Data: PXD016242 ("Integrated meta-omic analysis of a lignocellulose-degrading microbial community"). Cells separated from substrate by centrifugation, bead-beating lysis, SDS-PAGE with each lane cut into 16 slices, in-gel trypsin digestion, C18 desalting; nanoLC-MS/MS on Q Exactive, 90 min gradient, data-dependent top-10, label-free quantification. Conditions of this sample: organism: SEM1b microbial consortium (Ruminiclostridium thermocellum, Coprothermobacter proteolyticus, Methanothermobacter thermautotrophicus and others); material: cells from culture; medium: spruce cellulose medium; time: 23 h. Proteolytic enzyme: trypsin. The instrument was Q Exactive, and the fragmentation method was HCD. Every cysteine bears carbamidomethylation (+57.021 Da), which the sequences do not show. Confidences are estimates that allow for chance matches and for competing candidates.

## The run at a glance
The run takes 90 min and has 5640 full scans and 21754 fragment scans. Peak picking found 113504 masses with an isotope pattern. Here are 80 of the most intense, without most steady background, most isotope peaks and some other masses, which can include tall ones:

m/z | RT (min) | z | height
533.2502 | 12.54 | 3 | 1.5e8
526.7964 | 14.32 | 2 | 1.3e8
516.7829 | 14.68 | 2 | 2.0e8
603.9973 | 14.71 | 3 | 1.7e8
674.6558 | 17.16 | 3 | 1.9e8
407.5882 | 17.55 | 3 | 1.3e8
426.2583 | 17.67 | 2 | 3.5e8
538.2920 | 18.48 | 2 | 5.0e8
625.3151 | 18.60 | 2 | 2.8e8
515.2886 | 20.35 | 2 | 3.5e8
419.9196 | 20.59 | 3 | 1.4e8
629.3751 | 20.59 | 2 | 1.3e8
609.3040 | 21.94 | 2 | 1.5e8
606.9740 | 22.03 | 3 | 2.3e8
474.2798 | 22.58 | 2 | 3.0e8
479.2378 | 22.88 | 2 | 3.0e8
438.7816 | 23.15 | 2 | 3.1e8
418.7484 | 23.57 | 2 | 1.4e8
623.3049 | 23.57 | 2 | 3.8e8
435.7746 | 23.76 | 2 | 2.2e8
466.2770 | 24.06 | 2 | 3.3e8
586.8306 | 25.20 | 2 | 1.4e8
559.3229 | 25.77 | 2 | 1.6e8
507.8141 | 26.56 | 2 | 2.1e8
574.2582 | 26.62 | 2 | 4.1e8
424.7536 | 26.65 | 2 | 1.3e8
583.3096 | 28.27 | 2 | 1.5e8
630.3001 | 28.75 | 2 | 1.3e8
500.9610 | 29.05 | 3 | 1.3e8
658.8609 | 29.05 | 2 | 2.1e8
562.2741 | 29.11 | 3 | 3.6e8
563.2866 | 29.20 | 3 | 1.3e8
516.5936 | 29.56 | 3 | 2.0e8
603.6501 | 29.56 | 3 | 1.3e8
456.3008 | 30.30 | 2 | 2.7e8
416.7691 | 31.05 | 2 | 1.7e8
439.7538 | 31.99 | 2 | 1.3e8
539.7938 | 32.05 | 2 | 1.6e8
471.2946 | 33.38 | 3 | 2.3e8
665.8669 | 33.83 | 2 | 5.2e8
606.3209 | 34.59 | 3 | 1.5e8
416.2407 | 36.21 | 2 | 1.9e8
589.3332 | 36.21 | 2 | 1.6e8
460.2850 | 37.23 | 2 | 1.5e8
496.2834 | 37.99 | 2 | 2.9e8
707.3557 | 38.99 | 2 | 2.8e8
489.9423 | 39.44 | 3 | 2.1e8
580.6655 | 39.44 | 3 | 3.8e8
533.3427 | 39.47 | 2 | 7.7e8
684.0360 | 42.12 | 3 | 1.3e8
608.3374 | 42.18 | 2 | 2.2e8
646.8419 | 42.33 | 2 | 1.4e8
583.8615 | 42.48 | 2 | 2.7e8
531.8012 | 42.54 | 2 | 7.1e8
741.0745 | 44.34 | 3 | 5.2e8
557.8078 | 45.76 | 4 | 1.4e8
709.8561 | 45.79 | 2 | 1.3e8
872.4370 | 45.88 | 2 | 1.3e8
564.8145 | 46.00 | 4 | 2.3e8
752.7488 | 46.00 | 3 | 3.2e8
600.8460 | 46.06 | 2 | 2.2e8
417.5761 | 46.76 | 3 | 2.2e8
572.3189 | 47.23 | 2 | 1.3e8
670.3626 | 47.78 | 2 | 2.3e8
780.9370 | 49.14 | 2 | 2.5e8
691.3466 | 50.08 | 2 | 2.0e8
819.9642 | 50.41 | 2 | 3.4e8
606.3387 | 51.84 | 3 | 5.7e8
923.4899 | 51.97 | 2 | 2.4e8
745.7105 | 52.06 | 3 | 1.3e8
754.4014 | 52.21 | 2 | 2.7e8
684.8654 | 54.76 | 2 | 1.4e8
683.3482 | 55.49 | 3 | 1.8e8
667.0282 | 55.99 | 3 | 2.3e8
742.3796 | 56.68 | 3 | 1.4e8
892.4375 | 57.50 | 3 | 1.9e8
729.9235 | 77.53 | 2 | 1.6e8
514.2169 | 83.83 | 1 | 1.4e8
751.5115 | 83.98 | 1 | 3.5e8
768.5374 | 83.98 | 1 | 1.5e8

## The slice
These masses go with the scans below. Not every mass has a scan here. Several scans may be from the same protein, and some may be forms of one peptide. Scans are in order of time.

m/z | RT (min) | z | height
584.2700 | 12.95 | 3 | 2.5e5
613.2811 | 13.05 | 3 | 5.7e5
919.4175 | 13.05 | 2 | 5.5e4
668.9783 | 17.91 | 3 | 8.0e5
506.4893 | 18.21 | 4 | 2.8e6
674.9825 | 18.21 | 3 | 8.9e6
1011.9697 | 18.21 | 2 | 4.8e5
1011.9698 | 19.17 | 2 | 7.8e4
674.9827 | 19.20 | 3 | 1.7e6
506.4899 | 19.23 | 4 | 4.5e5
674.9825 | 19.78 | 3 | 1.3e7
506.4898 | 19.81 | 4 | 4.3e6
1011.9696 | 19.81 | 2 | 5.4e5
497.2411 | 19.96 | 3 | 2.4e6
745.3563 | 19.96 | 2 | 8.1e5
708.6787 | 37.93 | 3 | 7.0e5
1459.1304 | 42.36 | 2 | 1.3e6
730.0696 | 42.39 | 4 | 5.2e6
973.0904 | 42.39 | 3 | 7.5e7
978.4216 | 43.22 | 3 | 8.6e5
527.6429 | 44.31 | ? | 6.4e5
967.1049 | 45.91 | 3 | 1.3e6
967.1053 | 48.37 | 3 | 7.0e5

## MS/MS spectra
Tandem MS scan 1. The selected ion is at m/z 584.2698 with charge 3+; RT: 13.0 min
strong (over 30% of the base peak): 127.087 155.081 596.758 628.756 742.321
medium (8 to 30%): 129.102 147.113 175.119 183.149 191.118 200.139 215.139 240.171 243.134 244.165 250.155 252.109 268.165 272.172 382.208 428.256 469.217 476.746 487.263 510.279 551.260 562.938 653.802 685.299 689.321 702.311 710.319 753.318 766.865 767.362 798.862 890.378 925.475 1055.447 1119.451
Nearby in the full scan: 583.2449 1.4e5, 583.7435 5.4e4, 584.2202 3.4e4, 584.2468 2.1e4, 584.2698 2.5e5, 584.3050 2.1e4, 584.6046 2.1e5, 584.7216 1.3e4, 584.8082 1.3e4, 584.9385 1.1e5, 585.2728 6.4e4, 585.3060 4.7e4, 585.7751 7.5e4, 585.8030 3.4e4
Leading candidate: GPINIHNDHSDTM[+15.9949]GAR
Assignment confidence: 99%
From: Pyruvate flavodoxin/ferredoxin oxidoreductase domain protein (Cthe_2392, A3DI15, Acetivibrio thermocellus)
Ion assignments:
- 155.081: b2
- 127.087: a2
- 628.756: y11++
- 742.321: y13++
- 596.758: y11-CH4SO++
- 710.319: y13-CH4SO++
- 689.321: y7-CH4SO
- 175.119: y1
- 551.260: y5
- 753.318: y7
- 240.171: a3
- 487.263: y5-CH4SO
- 798.862: y14++
- 1055.447: y10-CH4SO
- 767.362: y14-CH4SO++ iso1
- 250.155: b3-H2O
- 685.299: y12++
- 766.865: y14-CH4SO++
- 252.109: internal HN
- 1119.451: y10
- 890.378: y8
- 562.938: precursor-CH4SO+++
- 268.165: b3
- 382.208: b4

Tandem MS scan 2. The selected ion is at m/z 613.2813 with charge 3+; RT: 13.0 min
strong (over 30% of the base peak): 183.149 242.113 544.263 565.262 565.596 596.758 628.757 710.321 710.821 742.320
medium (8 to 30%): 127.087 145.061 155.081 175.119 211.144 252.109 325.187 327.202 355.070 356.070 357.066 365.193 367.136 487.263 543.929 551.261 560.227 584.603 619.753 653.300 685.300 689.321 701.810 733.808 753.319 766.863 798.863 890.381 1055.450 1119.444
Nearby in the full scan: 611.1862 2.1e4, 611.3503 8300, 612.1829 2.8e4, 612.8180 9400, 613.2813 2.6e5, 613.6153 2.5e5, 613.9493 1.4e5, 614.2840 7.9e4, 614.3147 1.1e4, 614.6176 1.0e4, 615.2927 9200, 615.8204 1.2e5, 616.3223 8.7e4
Relative to scan 1, this peptide measures about 87.03 Da heavier. The peaks in common include scan 1's y5, y7, y8, y10, y11++, y12++, y13++ and y14++. Shifted by that mass: that scan's b2 to 242.113 (b3 here).
Leading candidate: SGPINIHNDHSDTM[+15.9949]GAR
Assignment confidence: 99%
From: Pyruvate flavodoxin/ferredoxin oxidoreductase domain protein (Cthe_2392, A3DI15, Acetivibrio thermocellus)
Ion assignments:
- 742.320: y13++
- 628.757: y11++
- 565.596: y15+++ iso1
- 242.113: b3
- 710.821: y13-CH4SO++ iso1
- 710.321: y13-CH4SO++
- 596.758: y11-CH4SO++
- 565.262: y15+++
- 689.321: y7-CH4SO
- 753.319: y7
- 325.187: internal PIN
- 798.863: y14++
- 685.300: y12++
- 766.863: y14-CH4SO++
- 551.261: y5
- 487.263: y5-CH4SO
- 1119.444: y10
- 1055.450: y10-CH4SO
- 145.061: b2
- 733.808: y13-NH3++
- 560.227: y10++
- 890.381: y8
- 365.193: internal NIH
- 367.136: internal HND
- 653.300: y12-CH4SO++
- 175.119: y1
- 619.753: y11-H2O++

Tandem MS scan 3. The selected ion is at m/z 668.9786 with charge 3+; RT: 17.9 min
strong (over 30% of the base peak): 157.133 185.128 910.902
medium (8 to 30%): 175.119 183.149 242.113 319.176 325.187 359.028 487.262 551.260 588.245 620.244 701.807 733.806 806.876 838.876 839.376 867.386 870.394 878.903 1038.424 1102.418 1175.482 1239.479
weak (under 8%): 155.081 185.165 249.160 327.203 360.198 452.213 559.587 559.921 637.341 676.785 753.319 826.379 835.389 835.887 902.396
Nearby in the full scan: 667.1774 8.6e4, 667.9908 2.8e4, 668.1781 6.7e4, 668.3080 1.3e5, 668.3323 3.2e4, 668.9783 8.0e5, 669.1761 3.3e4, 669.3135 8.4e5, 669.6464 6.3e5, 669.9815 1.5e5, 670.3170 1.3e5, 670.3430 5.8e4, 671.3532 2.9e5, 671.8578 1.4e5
Relative to scan 2, the neutral mass is about 167.09 Da heavier. The peaks in common include that scan's y1, y5 and y7.
Leading candidate: ALSGPINIHN[-17.0265]DHSDTM[+15.9949]GAR
Assignment confidence: 70%
From: Pyruvate flavodoxin/ferredoxin oxidoreductase domain protein (Cthe_2392, A3DI15, Acetivibrio thermocellus), if the peptide is right
Ion assignments:
- 157.133: a2
- 185.128: b2
- 910.902: y17++
- 878.903: y17-CH4SO++
- 1175.482: y11-CH4SO
- 1239.479: y11
- 620.244: y11++
- 733.806: y13++
- 588.245: y11-CH4SO++
- 325.187: internal PIN
- 551.260: y5
- 839.376: y15++ iso1
- 806.876: y15-CH4SO++
- 487.262: y5-CH4SO
- 175.119: y1
- 867.386: y16++
- 838.876: y15++
- 242.113: internal SGP
- 701.807: y13-CH4SO++
- 1102.418: y10
- 1038.424: y10-CH4SO
- 902.396: y17-NH3++
- 676.785: y12++
- 835.887: y16-CH4SO++ iso1
- 753.319: y7
- 826.379: y8-CH4SO
- 835.389: y16-CH4SO++
- 155.081: internal GP

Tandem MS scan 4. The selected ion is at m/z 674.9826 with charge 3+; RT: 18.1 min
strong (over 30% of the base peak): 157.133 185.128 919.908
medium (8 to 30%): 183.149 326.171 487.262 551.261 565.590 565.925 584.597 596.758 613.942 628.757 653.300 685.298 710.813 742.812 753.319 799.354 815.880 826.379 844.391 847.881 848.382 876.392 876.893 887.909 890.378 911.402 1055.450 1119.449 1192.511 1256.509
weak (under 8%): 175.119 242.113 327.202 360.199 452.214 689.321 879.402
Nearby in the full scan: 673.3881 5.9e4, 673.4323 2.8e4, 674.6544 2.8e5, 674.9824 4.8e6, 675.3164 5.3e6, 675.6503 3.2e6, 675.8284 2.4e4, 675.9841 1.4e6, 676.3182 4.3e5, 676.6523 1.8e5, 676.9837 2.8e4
Compared with scan 2, this peptide measures about 185.10 Da heavier. The peaks in common include that scan's y1, y5, y7, y8, y10, y11++ and y12++.
Leading candidate: ALSGPIN[+0.9840]IHNDHSDTM[+15.9949]GAR
Assignment confidence: 99%
From: Pyruvate flavodoxin/ferredoxin oxidoreductase domain protein (Cthe_2392, A3DI15, Acetivibrio thermocellus)
Ion assignments:
- 157.133: a2
- 919.908: y17++
- 185.128: b2
- 887.909: y17-CH4SO++
- 742.812: y13++
- 628.757: y11++
- 848.382: y15++ iso1
- 685.298: y12++
- 847.881: y15++
- 876.893: y16++ iso1
- 890.378: y8
- 551.261: y5
- 326.171: internal PIN[+0.9840]
- 826.379: y8-CH4SO
- 487.262: y5-CH4SO
- 876.392: y16++
- 815.880: y15-CH4SO++
- 911.402: y17-NH3++
- 710.813: y13-CH4SO++
- 753.319: y7
- 1256.509: y11
- 1119.449: y10
- 799.354: y14++
- 844.391: y16-CH4SO++
- 653.300: y12-CH4SO++
- 1055.450: y10-CH4SO
- 596.758: y11-CH4SO++
- 584.597: y16+++
- 1192.511: y11-CH4SO
- 689.321: y7-CH4SO
- 242.113: internal SGP
- 175.119: y1

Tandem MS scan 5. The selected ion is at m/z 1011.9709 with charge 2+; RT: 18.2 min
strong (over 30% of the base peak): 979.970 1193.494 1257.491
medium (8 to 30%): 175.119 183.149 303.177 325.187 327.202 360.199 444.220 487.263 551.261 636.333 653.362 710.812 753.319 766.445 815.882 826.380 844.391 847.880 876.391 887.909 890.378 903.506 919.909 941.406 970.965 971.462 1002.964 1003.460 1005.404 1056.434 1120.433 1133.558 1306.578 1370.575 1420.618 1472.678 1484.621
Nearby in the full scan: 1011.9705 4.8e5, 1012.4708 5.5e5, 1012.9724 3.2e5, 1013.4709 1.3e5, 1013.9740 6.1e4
The same neutral mass as scan 4, in a different charge state and at about the same time. A modification may sit on another residue here, which would move the fragments between the two sites. The peaks in common include scan 4's y1, y5, y7, y8, y15++, y16++ and y17++.
Leading candidate: ALSGPINIHN[+0.9840]DHSDTM[+15.9949]GAR
Assignment confidence: 99%
From: Pyruvate flavodoxin/ferredoxin oxidoreductase domain protein (Cthe_2392, A3DI15, Acetivibrio thermocellus)
Ion assignments:
- 979.970: precursor-CH4SO++
- 1193.494: y11-CH4SO
- 1257.491: y11
- 826.380: y8-CH4SO
- 551.261: y5
- 487.263: y5-CH4SO
- 890.378: y8
- 1056.434: y10-CH4SO
- 1420.618: y13-CH4SO
- 919.909: y17++
- 1003.460: precursor-NH3++
- 887.909: y17-CH4SO++
- 941.406: y9-CH4SO
- 847.880: y15++
- 1120.433: y10
- 175.119: y1
- 844.391: y16-CH4SO++
- 876.391: y16++
- 1005.404: y9
- 1472.678: b14
- 325.187: internal PIN
- 1370.575: y12
- 1133.558: b11
- 303.177: y3
- 1306.578: y12-CH4SO
- 1002.964: precursor-H2O++
- 815.882: y15-CH4SO++
- 766.445: b8
- 653.362: b7
- 636.333: b7-NH3
- 753.319: y7
- 1484.621: y13
- 903.506: b9

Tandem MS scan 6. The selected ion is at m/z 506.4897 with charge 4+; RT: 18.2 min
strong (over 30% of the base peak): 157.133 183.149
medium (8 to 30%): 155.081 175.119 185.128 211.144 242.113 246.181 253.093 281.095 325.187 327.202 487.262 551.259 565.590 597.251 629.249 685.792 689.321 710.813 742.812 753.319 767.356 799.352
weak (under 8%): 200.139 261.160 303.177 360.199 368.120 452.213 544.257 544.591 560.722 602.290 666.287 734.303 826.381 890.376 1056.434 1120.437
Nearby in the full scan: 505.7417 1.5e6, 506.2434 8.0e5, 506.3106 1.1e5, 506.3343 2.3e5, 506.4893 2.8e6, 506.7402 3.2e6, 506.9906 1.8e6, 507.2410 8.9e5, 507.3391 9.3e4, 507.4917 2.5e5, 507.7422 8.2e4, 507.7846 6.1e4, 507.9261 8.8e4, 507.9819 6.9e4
Same neutral mass as scan 5, at another charge and at about the same time. Recurring here: that scan's y1, y3, y5, y7, y8 and y10.
Leading candidate: ALSGPINIHN[+0.9840]DHSDTM[+15.9949]GAR
Assignment confidence: 95%
From: Pyruvate flavodoxin/ferredoxin oxidoreductase domain protein (Cthe_2392, A3DI15, Acetivibrio thermocellus)
Ion assignments:
- 157.133: a2
- 183.149: internal PI-CO
- 742.812: y13++
- 629.249: y11++
- 185.128: b2
- 597.251: y11-CH4SO++
- 710.813: y13-CH4SO++
- 565.590: y15+++
- 242.113: internal SGP
- 175.119: y1
- 689.321: y7-CH4SO
- 753.319: y7
- 325.187: internal PIN
- 487.262: y5-CH4SO
- 155.081: internal GP
- 253.093: internal HN[+0.9840]
- 799.352: y14++
- 551.259: y5
- 685.792: y12++
- 767.356: y14-CH4SO++
- 211.144: internal PI
- 1056.434: y10-CH4SO
- 826.381: y8-CH4SO
- 734.303: y13-NH3++
- 303.177: y3
- 666.287: y6
- 1120.437: y10
- 368.120: internal HN[+0.9840]D
- 560.722: y10++
- 890.376: y8
- 602.290: y6-CH4SO

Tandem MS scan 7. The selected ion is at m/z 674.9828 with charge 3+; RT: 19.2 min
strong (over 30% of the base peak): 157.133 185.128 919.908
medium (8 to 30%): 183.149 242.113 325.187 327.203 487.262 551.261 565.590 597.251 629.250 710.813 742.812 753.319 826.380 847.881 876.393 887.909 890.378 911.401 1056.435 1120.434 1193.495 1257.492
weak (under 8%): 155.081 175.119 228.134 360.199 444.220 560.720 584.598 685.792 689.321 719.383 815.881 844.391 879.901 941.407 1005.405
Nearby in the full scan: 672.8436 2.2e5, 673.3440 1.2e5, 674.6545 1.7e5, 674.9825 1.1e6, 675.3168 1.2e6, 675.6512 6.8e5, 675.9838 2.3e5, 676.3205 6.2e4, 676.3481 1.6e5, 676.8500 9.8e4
Same precursor as scan 4. A modification may sit on another residue here, which would move the fragments between the two sites. Recurring here: scan 4's y5, y7, y8, y13++, y15++, y16++, y16+++ and y17++.
Leading candidate: ALSGPINIHN[+0.9840]DHSDTM[+15.9949]GAR
Assignment confidence: 99%
From: Pyruvate flavodoxin/ferredoxin oxidoreductase domain protein (Cthe_2392, A3DI15, Acetivibrio thermocellus)
Ion assignments:
- 157.133: a2
- 185.128: b2
- 919.908: y17++
- 887.909: y17-CH4SO++
- 742.812: y13++
- 629.250: y11++
- 1120.434: y10
- 1056.435: y10-CH4SO
- 847.881: y15++
- 1257.492: y11
- 325.187: internal PIN
- 1193.495: y11-CH4SO
- 826.380: y8-CH4SO
- 890.378: y8
- 487.262: y5-CH4SO
- 551.261: y5
- 876.393: y16++
- 242.113: internal SGP
- 753.319: y7
- 710.813: y13-CH4SO++
- 597.251: y11-CH4SO++
- 911.401: y17-NH3++
- 815.881: y15-CH4SO++
- 941.407: y9-CH4SO
- 175.119: y1
- 155.081: internal GP
- 584.598: y16+++
- 844.391: y16-CH4SO++
- 1005.405: y9
- 228.134: internal IN
- 689.321: y7-CH4SO
- 560.720: y10++
- 685.792: y12++

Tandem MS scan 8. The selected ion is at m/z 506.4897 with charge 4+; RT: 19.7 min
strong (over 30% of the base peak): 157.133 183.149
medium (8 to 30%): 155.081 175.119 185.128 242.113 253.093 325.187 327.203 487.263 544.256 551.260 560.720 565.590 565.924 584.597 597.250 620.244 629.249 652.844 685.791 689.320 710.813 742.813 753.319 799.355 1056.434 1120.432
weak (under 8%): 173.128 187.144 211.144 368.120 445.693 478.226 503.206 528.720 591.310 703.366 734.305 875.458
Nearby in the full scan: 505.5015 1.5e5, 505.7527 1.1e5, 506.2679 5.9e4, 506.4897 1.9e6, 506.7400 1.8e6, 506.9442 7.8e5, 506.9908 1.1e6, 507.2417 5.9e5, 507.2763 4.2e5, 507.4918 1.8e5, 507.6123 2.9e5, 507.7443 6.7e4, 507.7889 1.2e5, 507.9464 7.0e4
Same precursor as scan 6, but 2 min later. Recurring here: scan 6's y7, y10, y10++, y11++, y12++, y13++, y14++ and y15+++.
Leading candidate: ALSGPINIHN[+0.9840]DHSDTM[+15.9949]GAR
Assignment confidence: 99%
From: Pyruvate flavodoxin/ferredoxin oxidoreductase domain protein (Cthe_2392, A3DI15, Acetivibrio thermocellus)
Ion assignments:
- 157.133: a2
- 183.149: internal PI-CO
- 185.128: b2
- 629.249: y11++
- 742.813: y13++
- 597.250: y11-CH4SO++
- 565.924: y15+++ iso1
- 560.720: y10++
- 565.590: y15+++
- 689.320: y7-CH4SO
- 242.113: internal SGP
- 325.187: internal PIN
- 1120.432: y10
- 753.319: y7
- 1056.434: y10-CH4SO
- 799.355: y14++
- 710.813: y13-CH4SO++
- 487.263: y5-CH4SO
- 620.244: y11-H2O++
- 551.260: y5
- 253.093: internal HN[+0.9840]
- 685.791: y12++
- 155.081: internal GP
- 175.119: y1
- 584.597: y16+++
- 528.720: y10-CH4SO++
- 211.144: internal PI
- 445.693: y8++
- 503.206: y9++
- 734.305: y13-NH3++
- 368.120: internal HN[+0.9840]D

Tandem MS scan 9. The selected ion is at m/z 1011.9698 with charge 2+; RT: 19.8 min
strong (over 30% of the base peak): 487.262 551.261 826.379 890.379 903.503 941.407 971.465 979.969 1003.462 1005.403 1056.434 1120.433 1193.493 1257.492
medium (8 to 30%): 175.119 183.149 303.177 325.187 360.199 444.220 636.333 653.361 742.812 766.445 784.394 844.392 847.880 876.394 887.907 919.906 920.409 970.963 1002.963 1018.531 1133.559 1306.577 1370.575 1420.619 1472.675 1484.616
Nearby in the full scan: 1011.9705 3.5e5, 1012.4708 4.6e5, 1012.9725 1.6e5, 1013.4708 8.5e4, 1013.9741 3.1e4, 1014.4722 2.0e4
Same neutral mass as scan 4, in a different charge state, but 2 min later. A modification may sit on another residue here, which would move the fragments between the two sites. Shared peaks include that scan's y1, y5, y8, y13++, y15++, y16++ and y17++.
Leading candidate: ALSGPINIHN[+0.9840]DHSDTM[+15.9949]GAR
Assignment confidence: 99%
From: Pyruvate flavodoxin/ferredoxin oxidoreductase domain protein (Cthe_2392, A3DI15, Acetivibrio thermocellus)
Ion assignments:
- 979.969: precursor-CH4SO++
- 1056.434: y10-CH4SO
- 1193.493: y11-CH4SO
- 1257.492: y11
- 1120.433: y10
- 826.379: y8-CH4SO
- 551.261: y5
- 487.262: y5-CH4SO
- 941.407: y9-CH4SO
- 1003.462: precursor-NH3++
- 890.379: y8
- 1005.403: y9
- 903.503: b9
- 1002.963: precursor-H2O++
- 766.445: b8
- 887.907: y17-CH4SO++
- 1018.531: b10
- 175.119: y1
- 1133.559: b11
- 1472.675: b14
- 920.409: y17++ iso1
- 325.187: internal PIN
- 653.361: b7
- 844.392: y16-CH4SO++
- 1306.577: y12-CH4SO
- 742.812: y13++
- 636.333: b7-NH3
- 919.906: y17++
- 1420.619: y13-CH4SO
- 1370.575: y12
- 876.394: y16++
- 847.880: y15++
- 1484.616: y13
- 303.177: y3

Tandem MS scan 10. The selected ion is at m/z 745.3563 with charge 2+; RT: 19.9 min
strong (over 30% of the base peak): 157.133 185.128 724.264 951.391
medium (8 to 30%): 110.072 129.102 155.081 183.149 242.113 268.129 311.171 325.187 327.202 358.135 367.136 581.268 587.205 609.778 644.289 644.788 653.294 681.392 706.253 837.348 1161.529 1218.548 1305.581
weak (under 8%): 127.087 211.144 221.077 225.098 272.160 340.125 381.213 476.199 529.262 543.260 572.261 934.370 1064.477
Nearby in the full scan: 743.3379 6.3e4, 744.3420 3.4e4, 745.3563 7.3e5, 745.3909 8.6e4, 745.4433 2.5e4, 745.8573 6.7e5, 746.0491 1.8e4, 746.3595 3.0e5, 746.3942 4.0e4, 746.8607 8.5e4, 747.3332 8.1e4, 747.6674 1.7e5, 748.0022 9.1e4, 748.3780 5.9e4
Against scan 9, this peptide measures about 533.23 Da lighter. Shifted by that mass, divided by the ion's charge: that scan's y10 to 587.205 (y5 here), y11 to 724.264 (y6 here), y12 to 837.348 (y7 here), y13 to 951.391 (y8 here), y13++ to 476.199 (y8++ here).
Leading candidate: ALSGPINIHNDHSD
Assignment confidence: 99%
From: Pyruvate flavodoxin/ferredoxin oxidoreductase domain protein (Cthe_2392, A3DI15, Acetivibrio thermocellus)
Ion assignments:
- 157.133: a2
- 185.128: b2
- 724.264: y6
- 951.391: y8
- 110.072: H immonium
- 653.294: y12++
- 183.149: internal PI-CO
- 1305.581: y12
- 609.778: y11++
- 581.268: y10++
- 587.205: y5
- 837.348: y7
- 358.135: y3
- 1161.529: y10
- 242.113: internal SGP
- 644.788: y12-H2O++ iso1
- 155.081: internal GP
- 325.187: internal PIN
- 1218.548: y11
- 311.171: b4-H2O
- 367.136: internal HND
- 644.289: y12-H2O++
- 706.253: y6-H2O
- 934.370: y8-NH3
- 221.077: y2
- 127.087: internal GP-CO
- 272.160: b3
- 211.144: internal PI
- 476.199: y8++
- 572.261: y10-H2O++
- 340.125: y3-H2O
- 225.098: internal HS
- 1064.477: y9

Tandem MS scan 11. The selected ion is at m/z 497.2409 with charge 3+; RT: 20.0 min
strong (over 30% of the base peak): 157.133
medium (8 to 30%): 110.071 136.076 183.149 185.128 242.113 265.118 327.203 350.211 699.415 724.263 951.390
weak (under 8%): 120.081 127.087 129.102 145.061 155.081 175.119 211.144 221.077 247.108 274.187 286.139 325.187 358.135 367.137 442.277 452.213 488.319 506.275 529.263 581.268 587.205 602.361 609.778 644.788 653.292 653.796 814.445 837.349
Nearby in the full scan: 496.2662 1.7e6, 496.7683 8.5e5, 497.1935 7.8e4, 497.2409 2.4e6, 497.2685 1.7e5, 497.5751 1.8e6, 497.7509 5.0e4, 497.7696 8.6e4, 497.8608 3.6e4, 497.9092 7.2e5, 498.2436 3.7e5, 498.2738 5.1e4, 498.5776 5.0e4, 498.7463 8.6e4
The same neutral mass as scan 10, in a different charge state and at about the same time. Recurring here: scan 10's y3, y5, y6, y7, y8, y10++, y11++ and y12++.
Leading candidate: ALSGPINIHNDHSD
Assignment confidence: 99%
From: Pyruvate flavodoxin/ferredoxin oxidoreductase domain protein (Cthe_2392, A3DI15, Acetivibrio thermocellus)
Ion assignments:
- 157.133: a2
- 185.128: b2
- 183.149: internal PI-CO
- 724.263: y6
- 110.071: H immonium
- 951.390: y8
- 242.113: internal SGP
- 581.268: y10++
- 221.077: y2
- 587.205: y5
- 837.349: y7
- 325.187: internal PIN
- 653.796: y12++ iso1
- 653.292: y12++
- 155.081: internal GP
- 358.135: y3
- 367.137: internal HND
- 609.778: y11++
- 127.087: internal GP-CO
- 211.144: internal PI
- 145.061: internal SG

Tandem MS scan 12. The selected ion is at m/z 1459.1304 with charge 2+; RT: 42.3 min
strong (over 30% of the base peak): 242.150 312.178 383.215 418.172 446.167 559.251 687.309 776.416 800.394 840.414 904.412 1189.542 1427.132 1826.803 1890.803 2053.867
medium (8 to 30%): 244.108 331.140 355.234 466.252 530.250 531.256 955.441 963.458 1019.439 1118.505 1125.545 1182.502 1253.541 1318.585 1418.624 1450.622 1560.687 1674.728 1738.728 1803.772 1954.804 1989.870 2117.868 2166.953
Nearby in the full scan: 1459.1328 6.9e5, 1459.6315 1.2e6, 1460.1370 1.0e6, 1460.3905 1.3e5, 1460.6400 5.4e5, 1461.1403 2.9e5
Leading candidate: DSGWIQLYSENNQEAYDNM[+15.9949]LM[+15.9949]AHR
Assignment confidence: 99%
From: Pyruvate flavodoxin/ferredoxin oxidoreductase domain protein (Cthe_2392, A3DI15, Acetivibrio thermocellus)
Ion assignments:
- 446.167: b4
- 418.172: a4
- 1890.803: y16-CH4SO
- 559.251: b5
- 840.414: y7-CH4SO
- 383.215: y3
- 312.178: y2
- 800.394: b7
- 2053.867: y17-CH4SO
- 904.412: y7
- 687.309: b6
- 1427.132: precursor-CH4SO++
- 242.150: internal IQ
- 1189.542: y10-CH4SO
- 1954.804: y16
- 331.140: internal SGW
- 955.441: y8-CH4SO
- 1674.728: y14-CH4SO
- 1118.505: y9-CH4SO
- 1253.541: y10
- 244.108: internal GW
- 531.256: a5
- 1318.585: y11-CH4SO
- 466.252: y4-CH4SO
- 1019.439: y8
- 963.458: b8
- 1182.502: y9
- 2117.868: y17
- 530.250: y4
- 1560.687: y13-CH4SO
- 1738.728: y14
- 1450.622: precursor-NH3++
- 2166.953: y18-CH4SO
- 1803.772: y15-CH4SO
- 355.234: internal IQL

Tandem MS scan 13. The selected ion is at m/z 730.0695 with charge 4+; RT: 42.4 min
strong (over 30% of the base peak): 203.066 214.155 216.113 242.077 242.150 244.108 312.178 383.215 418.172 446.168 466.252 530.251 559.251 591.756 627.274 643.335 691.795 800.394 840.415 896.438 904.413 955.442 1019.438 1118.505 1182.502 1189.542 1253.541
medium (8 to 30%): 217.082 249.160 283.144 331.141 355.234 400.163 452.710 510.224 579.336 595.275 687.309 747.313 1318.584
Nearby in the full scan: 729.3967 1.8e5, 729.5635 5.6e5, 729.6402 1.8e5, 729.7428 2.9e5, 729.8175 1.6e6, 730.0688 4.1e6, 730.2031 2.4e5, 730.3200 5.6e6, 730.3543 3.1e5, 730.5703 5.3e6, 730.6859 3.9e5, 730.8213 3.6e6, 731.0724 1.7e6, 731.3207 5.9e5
The same neutral mass as scan 12, at another charge and at about the same time. Recurring here: scan 12's b7, y2, y3, y4, y7, y8, y9 and y10.
Leading candidate: DSGWIQLYSENNQEAYDNM[+15.9949]LM[+15.9949]AHR
Assignment confidence: 99%
From: Pyruvate flavodoxin/ferredoxin oxidoreductase domain protein (Cthe_2392, A3DI15, Acetivibrio thermocellus)
Ion assignments:
- 446.168: b4
- 242.150: internal IQ
- 418.172: a4
- 383.215: y3
- 203.066: b2
- 244.108: internal GW
- 312.178: y2
- 242.077: b3-H2O
- 1019.438: y8
- 530.251: y4
- 955.442: y8-CH4SO
- 559.251: b5
- 1182.502: y9
- 1189.542: y10-CH4SO
- 466.252: y4-CH4SO
- 840.415: y7-CH4SO
- 1253.541: y10
- 904.413: y7
- 627.274: y10++
- 643.335: y5
- 1118.505: y9-CH4SO
- 214.155: internal IQ-CO
- 800.394: b7
- 216.113: internal GW-CO
- 591.756: y9++
- 691.795: y11++
- 687.309: b6
- 595.275: y10-CH4SO++
- 452.710: y7++
- 217.082: internal SE
- 331.141: internal SGW
- 355.234: internal IQL
- 747.313: y12-NH3++
- 510.224: y8++
- 579.336: y5-CH4SO
- 1318.584: y11-CH4SO

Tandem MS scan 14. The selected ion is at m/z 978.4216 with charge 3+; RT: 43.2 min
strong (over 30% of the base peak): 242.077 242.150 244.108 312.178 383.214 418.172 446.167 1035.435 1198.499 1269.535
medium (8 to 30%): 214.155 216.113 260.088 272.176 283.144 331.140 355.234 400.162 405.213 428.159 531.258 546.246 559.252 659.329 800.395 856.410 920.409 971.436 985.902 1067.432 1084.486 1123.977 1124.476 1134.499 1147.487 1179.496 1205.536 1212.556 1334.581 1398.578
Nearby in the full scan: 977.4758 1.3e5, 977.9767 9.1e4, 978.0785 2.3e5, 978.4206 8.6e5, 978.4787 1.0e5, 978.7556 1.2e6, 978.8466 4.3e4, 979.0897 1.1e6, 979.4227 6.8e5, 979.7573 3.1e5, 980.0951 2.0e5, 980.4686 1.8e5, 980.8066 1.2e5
Relative to scan 13, the neutral mass is about 15.99 Da heavier. The peaks in common include scan 13's b4, b5, b7, y2 and y3. Moved by the same mass: that scan's y4 to 546.246, y5 to 659.329, y7 to 920.409, y8 to 1035.435, y9 to 1198.499.
Leading candidate: DSGWIQLYSENNQEAYDNM[+15.9949]LM[+31.9898]AHR
Assignment confidence: 90%
From: Pyruvate flavodoxin/ferredoxin oxidoreductase domain protein (Cthe_2392, A3DI15, Acetivibrio thermocellus)
Ion assignments:
- 418.172: a4
- 446.167: b4
- 242.150: internal IQ
- 244.108: internal GW
- 242.077: b3-H2O
- 383.214: y3
- 1035.435: y8
- 1198.499: y9
- 1269.535: y10
- 312.178: y2
- 559.252: b5
- 1205.536: y10-CH4SO
- 920.409: y7
- 216.113: internal GW-CO
- 1134.499: y9-CH4SO
- 1398.578: y11
- 856.410: y7-CH4SO
- 546.246: y4
- 331.140: internal SGW
- 659.329: y5
- 971.436: y8-CH4SO
- 1124.476: y18++ iso1
- 1179.496: y19-NH3++
- 985.902: y16++
- 1067.432: y17++
- 531.258: a5
- 260.088: b3
- 1334.581: y11-CH4SO
- 428.159: b4-H2O
- 355.234: internal IQL
- 1123.977: y18++
- 214.155: internal IQ-CO
- 800.395: b7
- 405.213: internal QLY

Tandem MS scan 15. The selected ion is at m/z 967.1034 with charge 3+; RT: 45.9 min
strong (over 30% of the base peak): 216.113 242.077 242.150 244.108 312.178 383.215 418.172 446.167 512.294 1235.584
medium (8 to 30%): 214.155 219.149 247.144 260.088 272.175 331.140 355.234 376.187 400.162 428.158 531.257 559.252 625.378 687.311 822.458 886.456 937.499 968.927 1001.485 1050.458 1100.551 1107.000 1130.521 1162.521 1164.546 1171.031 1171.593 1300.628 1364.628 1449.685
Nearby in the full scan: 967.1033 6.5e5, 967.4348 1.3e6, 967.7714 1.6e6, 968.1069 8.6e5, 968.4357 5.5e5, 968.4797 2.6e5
Leading candidate: no reliable match

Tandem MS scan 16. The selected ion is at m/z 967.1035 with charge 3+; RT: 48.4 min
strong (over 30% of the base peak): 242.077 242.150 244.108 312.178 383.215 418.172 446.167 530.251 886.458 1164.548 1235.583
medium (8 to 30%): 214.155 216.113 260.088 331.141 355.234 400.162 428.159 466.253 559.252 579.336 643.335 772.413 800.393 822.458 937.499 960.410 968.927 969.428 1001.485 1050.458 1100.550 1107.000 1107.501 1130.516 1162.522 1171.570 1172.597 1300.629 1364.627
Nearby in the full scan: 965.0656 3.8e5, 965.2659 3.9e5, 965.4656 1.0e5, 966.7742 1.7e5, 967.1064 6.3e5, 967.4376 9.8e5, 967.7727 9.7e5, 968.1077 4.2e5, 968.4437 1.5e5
Leading candidate: none found

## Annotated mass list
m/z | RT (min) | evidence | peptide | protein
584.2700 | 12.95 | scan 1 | GPINIHNDHSDTM[+15.9949]GAR | Pyruvate flavodoxin/ferredoxin oxidoreductase domain protein (A3DI15)
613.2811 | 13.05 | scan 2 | SGPINIHNDHSDTM[+15.9949]GAR | Pyruvate flavodoxin/ferredoxin oxidoreductase domain protein (A3DI15)
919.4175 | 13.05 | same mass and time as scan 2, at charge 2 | SGPINIHNDHSDTM[+15.9949]GAR | Pyruvate flavodoxin/ferredoxin oxidoreductase domain protein (A3DI15)
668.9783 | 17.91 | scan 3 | ALSGPINIHN[-17.0265]DHSDTM[+15.9949]GAR (uncertain) | Pyruvate flavodoxin/ferredoxin oxidoreductase domain protein (A3DI15), if the peptide is right
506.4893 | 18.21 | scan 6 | ALSGPINIHN[+0.9840]DHSDTM[+15.9949]GAR | Pyruvate flavodoxin/ferredoxin oxidoreductase domain protein (A3DI15)
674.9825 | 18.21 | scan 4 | ALSGPIN[+0.9840]IHNDHSDTM[+15.9949]GAR | Pyruvate flavodoxin/ferredoxin oxidoreductase domain protein (A3DI15)
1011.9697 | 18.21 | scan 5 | ALSGPINIHN[+0.9840]DHSDTM[+15.9949]GAR | Pyruvate flavodoxin/ferredoxin oxidoreductase domain protein (A3DI15)
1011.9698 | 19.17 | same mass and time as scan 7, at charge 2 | ALSGPINIHN[+0.9840]DHSDTM[+15.9949]GAR | Pyruvate flavodoxin/ferredoxin oxidoreductase domain protein (A3DI15)
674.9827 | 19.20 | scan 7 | ALSGPINIHN[+0.9840]DHSDTM[+15.9949]GAR | Pyruvate flavodoxin/ferredoxin oxidoreductase domain protein (A3DI15)
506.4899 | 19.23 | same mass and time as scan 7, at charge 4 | ALSGPINIHN[+0.9840]DHSDTM[+15.9949]GAR | Pyruvate flavodoxin/ferredoxin oxidoreductase domain protein (A3DI15)
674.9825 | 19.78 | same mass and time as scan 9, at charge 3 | ALSGPINIHN[+0.9840]DHSDTM[+15.9949]GAR | Pyruvate flavodoxin/ferredoxin oxidoreductase domain protein (A3DI15)
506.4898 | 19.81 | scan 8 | ALSGPINIHN[+0.9840]DHSDTM[+15.9949]GAR | Pyruvate flavodoxin/ferredoxin oxidoreductase domain protein (A3DI15)
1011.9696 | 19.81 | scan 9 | ALSGPINIHN[+0.9840]DHSDTM[+15.9949]GAR | Pyruvate flavodoxin/ferredoxin oxidoreductase domain protein (A3DI15)
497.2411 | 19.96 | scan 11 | ALSGPINIHNDHSD | Pyruvate flavodoxin/ferredoxin oxidoreductase domain protein (A3DI15)
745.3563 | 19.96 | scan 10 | ALSGPINIHNDHSD | Pyruvate flavodoxin/ferredoxin oxidoreductase domain protein (A3DI15)
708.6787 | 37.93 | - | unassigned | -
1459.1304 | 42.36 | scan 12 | DSGWIQLYSENNQEAYDNM[+15.9949]LM[+15.9949]AHR | Pyruvate flavodoxin/ferredoxin oxidoreductase domain protein (A3DI15)
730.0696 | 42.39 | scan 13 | DSGWIQLYSENNQEAYDNM[+15.9949]LM[+15.9949]AHR | Pyruvate flavodoxin/ferredoxin oxidoreductase domain protein (A3DI15)
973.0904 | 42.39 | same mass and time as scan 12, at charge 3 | DSGWIQLYSENNQEAYDNM[+15.9949]LM[+15.9949]AHR | Pyruvate flavodoxin/ferredoxin oxidoreductase domain protein (A3DI15)
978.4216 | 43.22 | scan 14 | DSGWIQLYSENNQEAYDNM[+15.9949]LM[+31.9898]AHR | Pyruvate flavodoxin/ferredoxin oxidoreductase domain protein (A3DI15)
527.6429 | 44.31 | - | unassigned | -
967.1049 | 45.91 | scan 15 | unassigned | -
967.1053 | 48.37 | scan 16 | unassigned | -

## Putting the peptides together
- Scans 1, 2, 4, 5, 6, 7, 8, 9, 10, 11, 12, 13 and 14: 5 peptides of Pyruvate flavodoxin/ferredoxin oxidoreductase domain protein (Cthe_2392, A3DI15, Acetivibrio thermocellus). These scans cover residues 110-152 of its 394 residues. Scan 3 may belong here too.